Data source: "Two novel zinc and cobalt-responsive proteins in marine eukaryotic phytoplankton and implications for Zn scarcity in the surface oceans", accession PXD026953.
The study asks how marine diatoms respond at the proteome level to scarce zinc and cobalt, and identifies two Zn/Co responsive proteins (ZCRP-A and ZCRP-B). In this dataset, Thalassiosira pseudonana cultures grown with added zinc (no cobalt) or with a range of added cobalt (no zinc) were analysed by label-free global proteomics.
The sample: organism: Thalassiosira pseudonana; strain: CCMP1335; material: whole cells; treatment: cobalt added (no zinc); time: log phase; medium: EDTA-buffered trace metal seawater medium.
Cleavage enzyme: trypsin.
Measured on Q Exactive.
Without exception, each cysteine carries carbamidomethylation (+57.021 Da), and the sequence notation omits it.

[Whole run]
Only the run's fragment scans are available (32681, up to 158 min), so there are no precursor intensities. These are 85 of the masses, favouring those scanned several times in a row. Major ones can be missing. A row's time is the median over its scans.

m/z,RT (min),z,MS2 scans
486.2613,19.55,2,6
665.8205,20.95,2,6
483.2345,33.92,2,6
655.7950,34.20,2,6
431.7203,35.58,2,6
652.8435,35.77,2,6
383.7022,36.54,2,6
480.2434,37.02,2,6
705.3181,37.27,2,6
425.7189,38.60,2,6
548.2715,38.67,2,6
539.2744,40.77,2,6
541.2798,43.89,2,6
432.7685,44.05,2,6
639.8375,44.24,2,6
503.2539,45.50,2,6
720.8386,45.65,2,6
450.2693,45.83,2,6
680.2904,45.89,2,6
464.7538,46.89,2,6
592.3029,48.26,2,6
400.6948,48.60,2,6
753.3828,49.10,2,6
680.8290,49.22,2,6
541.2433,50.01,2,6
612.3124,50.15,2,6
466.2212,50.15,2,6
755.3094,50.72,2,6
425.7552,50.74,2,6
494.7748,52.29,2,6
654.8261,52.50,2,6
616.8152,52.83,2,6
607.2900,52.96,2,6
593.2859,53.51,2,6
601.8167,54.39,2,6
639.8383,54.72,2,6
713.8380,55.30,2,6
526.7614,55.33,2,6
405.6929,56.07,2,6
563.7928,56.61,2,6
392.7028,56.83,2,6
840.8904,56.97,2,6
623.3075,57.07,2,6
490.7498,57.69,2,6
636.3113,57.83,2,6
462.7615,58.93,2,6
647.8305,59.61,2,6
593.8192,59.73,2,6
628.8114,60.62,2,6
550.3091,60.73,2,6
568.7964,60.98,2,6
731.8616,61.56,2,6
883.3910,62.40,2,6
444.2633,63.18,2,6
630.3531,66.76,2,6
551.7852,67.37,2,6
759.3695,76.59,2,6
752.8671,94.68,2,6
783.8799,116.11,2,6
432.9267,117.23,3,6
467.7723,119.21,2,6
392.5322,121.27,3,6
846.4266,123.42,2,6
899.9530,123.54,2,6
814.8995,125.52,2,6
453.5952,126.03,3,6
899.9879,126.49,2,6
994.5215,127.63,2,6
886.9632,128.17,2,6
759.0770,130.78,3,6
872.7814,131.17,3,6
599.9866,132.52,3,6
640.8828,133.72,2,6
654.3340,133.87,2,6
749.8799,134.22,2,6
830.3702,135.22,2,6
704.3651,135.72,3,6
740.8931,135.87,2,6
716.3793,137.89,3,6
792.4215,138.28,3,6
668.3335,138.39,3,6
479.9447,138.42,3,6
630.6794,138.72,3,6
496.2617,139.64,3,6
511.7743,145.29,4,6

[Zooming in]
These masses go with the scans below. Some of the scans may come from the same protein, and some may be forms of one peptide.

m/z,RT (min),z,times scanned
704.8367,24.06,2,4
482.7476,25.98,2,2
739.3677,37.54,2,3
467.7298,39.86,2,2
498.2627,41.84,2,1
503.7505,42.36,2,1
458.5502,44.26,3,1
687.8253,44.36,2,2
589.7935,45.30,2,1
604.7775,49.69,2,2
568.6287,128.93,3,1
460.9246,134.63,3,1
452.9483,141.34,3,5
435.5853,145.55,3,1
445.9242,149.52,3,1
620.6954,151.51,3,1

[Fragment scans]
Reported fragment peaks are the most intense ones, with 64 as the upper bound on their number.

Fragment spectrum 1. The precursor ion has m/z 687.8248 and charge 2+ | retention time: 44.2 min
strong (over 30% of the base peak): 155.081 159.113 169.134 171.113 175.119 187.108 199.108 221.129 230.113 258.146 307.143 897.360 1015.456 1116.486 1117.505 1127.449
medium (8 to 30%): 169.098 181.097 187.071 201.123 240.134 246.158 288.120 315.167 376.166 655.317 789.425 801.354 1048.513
Identified fragments:
* 307.143 = y2
* 801.354 = y6
* 1015.456 = y8
* 1116.486 = y9
* 187.108 = b2
* 258.146 = b3
* 169.098 = b2-18
* 240.134 = b3-18
* 159.113 = a2
* 288.120 = int(ATD)
Assignment: VSATDVEEHVCK at M+1
Match probability: 90%

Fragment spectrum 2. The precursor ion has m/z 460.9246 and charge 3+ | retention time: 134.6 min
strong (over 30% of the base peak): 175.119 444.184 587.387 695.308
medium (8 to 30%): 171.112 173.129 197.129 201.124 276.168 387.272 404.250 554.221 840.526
Identified fragments:
* 175.119 = y1
* 387.272 = y3
* 587.387 = y5
* 840.526 = y8
* 444.184 = b4
* 695.308 = b7
* 173.129 = int(SL-28)
* 201.124 = int(SL)
Assignment: RDDGPPGVSLLVR
Match probability: 99%

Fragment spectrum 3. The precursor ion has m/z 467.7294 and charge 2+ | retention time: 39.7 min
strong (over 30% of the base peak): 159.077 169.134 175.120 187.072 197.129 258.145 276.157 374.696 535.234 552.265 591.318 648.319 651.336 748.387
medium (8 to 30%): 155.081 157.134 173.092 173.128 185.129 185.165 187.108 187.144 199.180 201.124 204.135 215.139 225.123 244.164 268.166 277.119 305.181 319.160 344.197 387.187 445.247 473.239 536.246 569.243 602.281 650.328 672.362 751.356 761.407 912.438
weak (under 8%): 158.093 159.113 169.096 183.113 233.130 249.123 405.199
Identified fragments:
* 276.157 = y2
* 405.199 = y3
* 552.265 = y4
* 651.336 = y5
* 748.387 = y6
* 374.696 = y6^2+
* 187.072 = b2
* 258.145 = y2-18
* 387.187 = y3-18
* 535.234 = y4-17
* 159.077 = a2
* 169.134 = int(PV-28)
* 197.129 = int(PV)
* 249.123 = int(FE-28)
* 277.119 = int(FE)
* 344.197 = int(PVF)
* 473.239 = int(EPVF)
* 602.281 = int(PVFEE)
Assignment: GEPVFEEK
Match probability: 98%

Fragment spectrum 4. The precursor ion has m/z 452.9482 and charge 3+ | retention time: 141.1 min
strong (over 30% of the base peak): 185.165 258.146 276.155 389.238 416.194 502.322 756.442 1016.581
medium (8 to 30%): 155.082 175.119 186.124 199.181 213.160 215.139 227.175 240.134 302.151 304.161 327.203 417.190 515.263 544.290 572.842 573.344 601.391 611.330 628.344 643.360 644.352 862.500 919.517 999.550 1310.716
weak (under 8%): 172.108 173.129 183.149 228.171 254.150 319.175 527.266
Identified fragments:
* 276.155 = y2
* 389.238 = y3
* 502.322 = y4
* 601.391 = y5
* 862.500 = y7
* 919.517 = y8
* 1016.581 = y9
* 572.842 = y10^2+
* 213.160 = b2
* 756.442 = b7
* 258.146 = y2-18
* 999.550 = y9-17
* 185.165 = a2
* 155.082 = int(PG)
* 199.181 = int(LI-28)
* 227.175 = int(LI)
* 228.171 = int(VK)
* 302.151 = int(PGF)
* 327.203 = int(NVL)
* 416.194 = int(PGFN)
* 515.263 = int(PGFNV)
* 628.344 = int(PGFNVL)
* 573.344 = y10^2+ 13C
Assignment: LVKPGFNVLIEK
Match probability: 99%

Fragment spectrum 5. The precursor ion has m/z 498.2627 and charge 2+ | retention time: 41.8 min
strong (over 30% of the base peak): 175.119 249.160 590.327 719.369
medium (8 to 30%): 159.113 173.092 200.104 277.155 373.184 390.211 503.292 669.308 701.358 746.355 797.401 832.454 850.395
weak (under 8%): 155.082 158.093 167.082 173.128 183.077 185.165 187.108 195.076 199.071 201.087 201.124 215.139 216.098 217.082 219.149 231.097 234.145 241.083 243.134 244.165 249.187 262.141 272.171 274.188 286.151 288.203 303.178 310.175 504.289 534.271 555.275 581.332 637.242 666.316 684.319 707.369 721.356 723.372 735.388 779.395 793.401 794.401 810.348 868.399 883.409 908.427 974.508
Identified fragments:
* 175.119 = y1
* 303.178 = y2
* 390.211 = y3
* 503.292 = y4
* 590.327 = y5
* 719.369 = y6
* 832.454 = y7
* 277.155 = b2
* 158.093 = y1-17
* 286.151 = y2-17
* 373.184 = y3-17
* 701.358 = y6-18
* 249.160 = a2
* 173.128 = int(SI-28)
* 199.071 = int(ES-18)
* 201.124 = int(SI)
* 215.139 = int(LE-28)
* 216.098 = int(SQ)
* 217.082 = int(ES)
* 243.134 = int(LE)
Assignment: YLESISQR
Match probability: 99%

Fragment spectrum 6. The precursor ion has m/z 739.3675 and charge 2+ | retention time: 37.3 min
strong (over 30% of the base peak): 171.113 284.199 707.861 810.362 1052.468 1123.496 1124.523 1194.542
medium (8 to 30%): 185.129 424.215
Identified fragments:
* 424.215 = y4
* 810.362 = y7
* 1052.468 = y9
* 1123.496 = y10
* 1194.542 = y11
* 171.113 = b2
* 284.199 = b3
* 185.129 = int(LA)
Assignment: AVLAANQEQEGGYK
Match probability: 90%

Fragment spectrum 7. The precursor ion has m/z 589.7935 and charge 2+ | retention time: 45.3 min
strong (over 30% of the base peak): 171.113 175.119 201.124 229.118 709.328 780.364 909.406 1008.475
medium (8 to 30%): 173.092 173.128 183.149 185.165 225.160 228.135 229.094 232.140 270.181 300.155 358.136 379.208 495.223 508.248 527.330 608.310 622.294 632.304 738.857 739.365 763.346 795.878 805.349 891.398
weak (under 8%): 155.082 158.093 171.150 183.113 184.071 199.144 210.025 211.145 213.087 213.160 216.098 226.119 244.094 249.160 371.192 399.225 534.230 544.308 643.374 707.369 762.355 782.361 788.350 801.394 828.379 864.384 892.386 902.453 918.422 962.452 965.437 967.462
Identified fragments:
* 175.119 = y1
* 232.140 = y2
* 379.208 = y3
* 508.248 = y4
* 622.294 = y5
* 709.328 = y6
* 780.364 = y7
* 909.406 = y8
* 1008.475 = y9
* 171.113 = b2
* 270.181 = b3
* 399.225 = b4
* 158.093 = y1-17
* 762.355 = y7-18
* 891.398 = y8-18
* 892.386 = y8-17
* 782.361 = b8-18
* 171.150 = int(VV-28)
* 199.144 = int(VV)
* 201.124 = int(VE-28)
* 216.098 = int(NE-28)
* 229.118 = int(VE)
* 244.094 = int(NE)
* 300.155 = int(VEA)
Assignment: AVVEASNEFGR
Match probability: 99%

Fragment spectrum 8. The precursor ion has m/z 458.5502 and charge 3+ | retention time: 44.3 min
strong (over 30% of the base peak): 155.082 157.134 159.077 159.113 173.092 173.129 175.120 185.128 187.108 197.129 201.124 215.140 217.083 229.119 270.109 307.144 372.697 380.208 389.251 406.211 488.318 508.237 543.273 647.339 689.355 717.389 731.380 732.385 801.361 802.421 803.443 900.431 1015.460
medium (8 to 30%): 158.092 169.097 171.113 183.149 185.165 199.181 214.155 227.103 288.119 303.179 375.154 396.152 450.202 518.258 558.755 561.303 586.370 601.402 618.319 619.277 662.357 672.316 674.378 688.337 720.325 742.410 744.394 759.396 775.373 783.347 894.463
Identified fragments:
* 307.144 = y2
* 406.211 = y3
* 543.273 = y4
* 672.316 = y5
* 801.361 = y6
* 900.431 = y7
* 1015.460 = y8
* 508.237 = y8^2+
* 558.755 = y9^2+
* 187.108 = b2
* 783.347 = y6-18
* 169.097 = b2-18
* 159.113 = a2
* 270.109 = int(ATD-18)
* 288.119 = int(ATD)
* 375.154 = int(SATD)
* 396.152 = int(EEH)
Assignment: VSATDVEEHVCK
Match probability: 99%

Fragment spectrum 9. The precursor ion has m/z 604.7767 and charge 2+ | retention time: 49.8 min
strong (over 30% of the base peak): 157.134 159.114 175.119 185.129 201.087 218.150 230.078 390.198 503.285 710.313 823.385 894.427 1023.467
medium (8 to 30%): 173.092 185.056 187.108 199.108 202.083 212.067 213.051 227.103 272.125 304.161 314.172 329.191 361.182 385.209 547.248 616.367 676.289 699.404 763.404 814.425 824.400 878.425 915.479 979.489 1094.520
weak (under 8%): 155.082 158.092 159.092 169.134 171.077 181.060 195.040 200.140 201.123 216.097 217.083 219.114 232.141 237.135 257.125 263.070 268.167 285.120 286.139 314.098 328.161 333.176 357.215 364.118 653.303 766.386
Identified fragments:
* 218.150 = y2
* 333.176 = y3
* 390.198 = y4
* 503.285 = y5
* 616.367 = y6
* 763.404 = y7
* 878.425 = y8
* 979.489 = y9
* 230.078 = b2
* 200.140 = y2-18
* 201.123 = y2-17
* 699.404 = y7-64
* 915.479 = y9-64
* 212.067 = b2-18
* 213.051 = b2-17
* 314.098 = b3-17
* 202.083 = a2
* 286.139 = int(LGD)
* 364.118 = int(TDM[Oxidation])
Assignment: DNTDM[Oxidation]LLGDAK
Match probability: 99%

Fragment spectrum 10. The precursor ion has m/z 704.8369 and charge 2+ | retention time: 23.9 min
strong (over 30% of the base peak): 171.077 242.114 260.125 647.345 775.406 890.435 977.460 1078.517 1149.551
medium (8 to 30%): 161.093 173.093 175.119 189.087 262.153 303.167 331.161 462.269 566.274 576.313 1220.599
Identified fragments:
* 175.119 = y1
* 262.153 = y2
* 462.269 = y4
* 576.313 = y5
* 647.345 = y6
* 775.406 = y7
* 890.435 = y8
* 977.460 = y9
* 1078.517 = y10
* 1149.551 = y11
* 1220.599 = y12
* 189.087 = b2
* 260.125 = b3
* 331.161 = b4
* 566.274 = y11-18^2+
* 171.077 = b2-18
* 242.114 = b3-18
* 161.093 = a2
* 303.167 = a4
* 173.093 = int(TA)
Assignment: STAATSDQANSLSR
Match probability: 99%

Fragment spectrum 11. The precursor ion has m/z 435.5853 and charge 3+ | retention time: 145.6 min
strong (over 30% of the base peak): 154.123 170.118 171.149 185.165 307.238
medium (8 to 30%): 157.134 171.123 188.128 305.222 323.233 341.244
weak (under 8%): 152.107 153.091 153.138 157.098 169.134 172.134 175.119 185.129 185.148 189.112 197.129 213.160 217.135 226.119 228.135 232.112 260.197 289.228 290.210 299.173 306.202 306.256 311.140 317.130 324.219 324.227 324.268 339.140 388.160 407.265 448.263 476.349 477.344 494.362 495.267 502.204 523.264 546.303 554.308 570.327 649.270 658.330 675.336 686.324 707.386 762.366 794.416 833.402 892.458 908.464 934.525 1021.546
Identified fragments:
* 260.197 = y2
* 407.265 = y3
* 570.327 = y4
* 707.386 = y5
* 794.416 = y6
* 908.464 = y7
* 1021.546 = y8
* 213.160 = b2
* 185.165 = a2
Assignment: IVALNSHYFLK
Match probability: 90%

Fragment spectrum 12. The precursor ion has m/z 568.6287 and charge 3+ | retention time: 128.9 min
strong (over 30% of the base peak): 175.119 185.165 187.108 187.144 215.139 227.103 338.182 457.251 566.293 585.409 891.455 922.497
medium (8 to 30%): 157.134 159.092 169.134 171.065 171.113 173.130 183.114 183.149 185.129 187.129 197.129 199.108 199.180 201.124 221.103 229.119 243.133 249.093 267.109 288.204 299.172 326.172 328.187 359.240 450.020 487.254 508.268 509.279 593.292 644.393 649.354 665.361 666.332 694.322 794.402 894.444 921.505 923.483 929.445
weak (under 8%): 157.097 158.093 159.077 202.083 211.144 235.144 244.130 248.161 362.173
Identified fragments:
* 175.119 = y1
* 338.182 = y2
* 566.293 = y4
* 665.361 = y5
* 794.402 = y6
* 891.455 = y7
* 244.130 = b2
* 487.254 = b4
* 158.093 = y1-17
* 227.103 = b2-17
* 326.172 = int(PVE)
* 328.187 = int(VID)
Assignment: KDDKPVEPEVIDYR at M+1
Match probability: 99%

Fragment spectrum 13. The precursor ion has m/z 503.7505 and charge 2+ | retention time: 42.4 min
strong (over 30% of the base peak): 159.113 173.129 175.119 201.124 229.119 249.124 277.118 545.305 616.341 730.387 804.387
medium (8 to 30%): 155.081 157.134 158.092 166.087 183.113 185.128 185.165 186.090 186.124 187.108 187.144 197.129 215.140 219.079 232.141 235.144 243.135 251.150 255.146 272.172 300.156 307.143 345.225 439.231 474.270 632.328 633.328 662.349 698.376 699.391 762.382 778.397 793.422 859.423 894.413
Identified fragments:
* 175.119 = y1
* 232.141 = y2
* 345.225 = y3
* 474.270 = y4
* 545.305 = y5
* 616.341 = y6
* 730.387 = y7
* 859.423 = y8
* 277.118 = b2
* 158.092 = y1-17
* 249.124 = a2
* 215.140 = int(EL-28)
* 243.135 = int(EL)
* 300.156 = int(ELG)
Assignment: FENAAELGR
Match probability: 99%

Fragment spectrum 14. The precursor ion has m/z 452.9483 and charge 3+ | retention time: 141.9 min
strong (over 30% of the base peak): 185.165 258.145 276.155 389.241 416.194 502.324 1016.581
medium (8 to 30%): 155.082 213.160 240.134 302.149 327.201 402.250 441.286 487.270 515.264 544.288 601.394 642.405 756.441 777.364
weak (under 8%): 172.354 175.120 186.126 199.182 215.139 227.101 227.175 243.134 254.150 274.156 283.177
Same precursor as scan 4. Recurring here: that scan's b2, b7, y2, y3, y4, y5 and y9.
Identified fragments:
* 276.155 = y2
* 389.241 = y3
* 502.324 = y4
* 601.394 = y5
* 1016.581 = y9
* 213.160 = b2
* 642.405 = b6
* 756.441 = b7
* 258.145 = y2-18
* 185.165 = a2
* 155.082 = int(PG)
* 199.182 = int(LI-28)
* 215.139 = int(IE-28)
* 227.175 = int(LI)
* 243.134 = int(IE)
* 283.177 = int(KPG)
* 302.149 = int(PGF)
* 327.201 = int(NVL)
* 416.194 = int(PGFN)
* 515.264 = int(PGFNV)
Assignment: LVKPGFNVLIEK
Match probability: 99%

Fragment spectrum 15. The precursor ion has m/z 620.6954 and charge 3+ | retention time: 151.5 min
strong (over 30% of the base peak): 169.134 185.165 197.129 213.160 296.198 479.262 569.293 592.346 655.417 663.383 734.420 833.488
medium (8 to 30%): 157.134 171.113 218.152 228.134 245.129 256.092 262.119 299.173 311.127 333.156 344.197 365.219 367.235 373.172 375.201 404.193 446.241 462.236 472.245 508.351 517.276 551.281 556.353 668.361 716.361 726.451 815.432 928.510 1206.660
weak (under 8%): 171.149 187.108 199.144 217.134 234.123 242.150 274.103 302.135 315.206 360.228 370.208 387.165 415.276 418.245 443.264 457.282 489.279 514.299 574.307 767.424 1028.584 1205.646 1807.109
Identified fragments:
* 218.152 = y2
* 365.219 = y3
* 479.262 = y4
* 592.346 = y5
* 663.383 = y6
* 734.420 = y7
* 833.488 = y8
* 1205.646 = y12
* 213.160 = b2
* 360.228 = b3
* 457.282 = b4
* 556.353 = b5
* 655.417 = b6
* 726.451 = b7
* 928.510 = b9
* 462.236 = y4-17
* 185.165 = a2
* 169.134 = int(PV-28)
* 171.113 = int(VA)
* 171.149 = int(VV-28)
* 197.129 = int(PV)
* 199.144 = int(VV)
* 217.134 = int(FP-28)
* 228.134 = int(IN)
* 234.123 = int(NF-28)
* 242.150 = int(VAA)
* 245.129 = int(FP)
* 256.092 = int(ASD-18)
* 262.119 = int(NF)
* 274.103 = int(ASD)
* 296.198 = int(PVV)
* 299.173 = int(AIN)
* 302.135 = int(SDV)
* 333.156 = int(NFA)
* 344.197 = int(FPV)
* 367.235 = int(PVVA)
* 370.208 = int(AAIN)
* 373.172 = int(VASD)
* 375.201 = int(INF)
* 443.264 = int(FPVV)
* 446.241 = int(AINF)
* 569.293 = int(PVVASD)
Assignment: VLFPVVASDVVAAINFAK
Match probability: 99%

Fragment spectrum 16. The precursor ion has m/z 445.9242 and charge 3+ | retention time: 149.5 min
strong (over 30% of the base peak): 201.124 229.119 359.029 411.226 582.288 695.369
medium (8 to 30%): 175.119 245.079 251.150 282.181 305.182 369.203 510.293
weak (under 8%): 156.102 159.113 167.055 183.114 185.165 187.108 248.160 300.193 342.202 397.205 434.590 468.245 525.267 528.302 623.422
Identified fragments:
* 248.160 = y2
* 305.182 = y3
* 468.245 = y4
* 525.267 = y5
* 582.288 = y6
* 695.369 = y7
* 229.119 = b2
* 342.202 = b3
* 528.302 = b5
* 411.226 = b4-18
* 510.293 = b5-18
* 201.124 = a2
* 159.113 = int(SV-28)
* 187.108 = int(SV)
* 282.181 = int(LSV-18)
* 300.193 = int(LSV)
Assignment: DILSVILGGYGTK
Match probability: 99%

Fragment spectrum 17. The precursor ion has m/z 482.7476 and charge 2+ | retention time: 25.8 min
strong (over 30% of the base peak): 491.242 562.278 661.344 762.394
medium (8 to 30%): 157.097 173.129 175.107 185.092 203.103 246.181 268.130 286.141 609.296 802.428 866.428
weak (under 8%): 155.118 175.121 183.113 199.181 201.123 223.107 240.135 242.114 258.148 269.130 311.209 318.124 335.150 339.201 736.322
Identified fragments:
* 175.121 = y1
* 335.150 = y2
* 491.242 = y4
* 562.278 = y5
* 661.344 = y6
* 762.394 = y7
* 203.103 = b2
* 318.124 = y2-17
* 185.092 = b2-18
* 286.141 = b3-18
* 175.107 = a2
* 157.097 = int(GV)
* 173.129 = int(TV-28)
* 183.113 = int(TV-18)
* 201.123 = int(TV)
Assignment: TTTVAGVCR
Match probability: 99%

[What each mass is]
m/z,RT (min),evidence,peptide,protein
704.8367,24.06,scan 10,STAATSDQANSLSR,FAD-binding PCMH-type domain-containing protein (B8LE89)
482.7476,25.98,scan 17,TTTVAGVCR,FAD-binding PCMH-type domain-containing protein (B8LE89)
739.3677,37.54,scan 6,AVLAANQEQEGGYK,FAD-binding PCMH-type domain-containing protein (B8LE89)
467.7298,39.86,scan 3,GEPVFEEK,PsbP C-terminal domain-containing protein (B8C7V4)
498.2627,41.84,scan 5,YLESISQR,FAD-binding PCMH-type domain-containing protein (B8LE89)
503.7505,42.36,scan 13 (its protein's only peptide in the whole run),FENAAELGR,"Divinyl chlorophyllide a 8-vinyl-reductase, chloroplastic (B8BXU7) (rests on one peptide)"
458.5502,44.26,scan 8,VSATDVEEHVCK,RS13
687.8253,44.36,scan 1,VSATDVEEHVCK at M+1,RS13
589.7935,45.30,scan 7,AVVEASNEFGR,"NAD(P) transhydrogenase, mitochondrial (B8C9R3)"
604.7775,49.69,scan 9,DNTDM[Oxidation]LLGDAK,"NAD(P) transhydrogenase, mitochondrial (B8C9R3)"
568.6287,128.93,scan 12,KDDKPVEPEVIDYR at M+1,"NAD(P) transhydrogenase, mitochondrial (B8C9R3)"
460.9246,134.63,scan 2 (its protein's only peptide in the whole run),RDDGPPGVSLLVR,RRM domain-containing protein (B8C685) (rests on one peptide)
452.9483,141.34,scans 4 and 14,LVKPGFNVLIEK,"NAD(P) transhydrogenase, mitochondrial (B8C9R3)"
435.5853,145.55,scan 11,IVALNSHYFLK,rRNA 2'-O-methyltransferase fibrillarin (B8CBC2)
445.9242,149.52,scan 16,DILSVILGGYGTK,"NAD(P) transhydrogenase, mitochondrial (B8C9R3)"
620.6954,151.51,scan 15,VLFPVVASDVVAAINFAK,FAD-binding PCMH-type domain-containing protein (B8LE89)

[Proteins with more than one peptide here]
- Scans 4, 7, 9, 12, 14 and 16: 5 peptides of NAD(P) transhydrogenase, mitochondrial (THAPSDRAFT_8524, B8C9R3, Thalassiosira pseudonana). These scans cover residues 85-96, 201-211, 444-457, 868-880 and 1045-1055 of its 1071 residues.
- Scans 5, 6, 10, 15 and 17: 5 peptides of FAD-binding PCMH-type domain-containing protein (THAPSDRAFT_bd1810, B8LE89, Thalassiosira pseudonana). These scans cover residues 148-165, 248-261, 330-338, 470-477 and 569-582 of its 737 residues.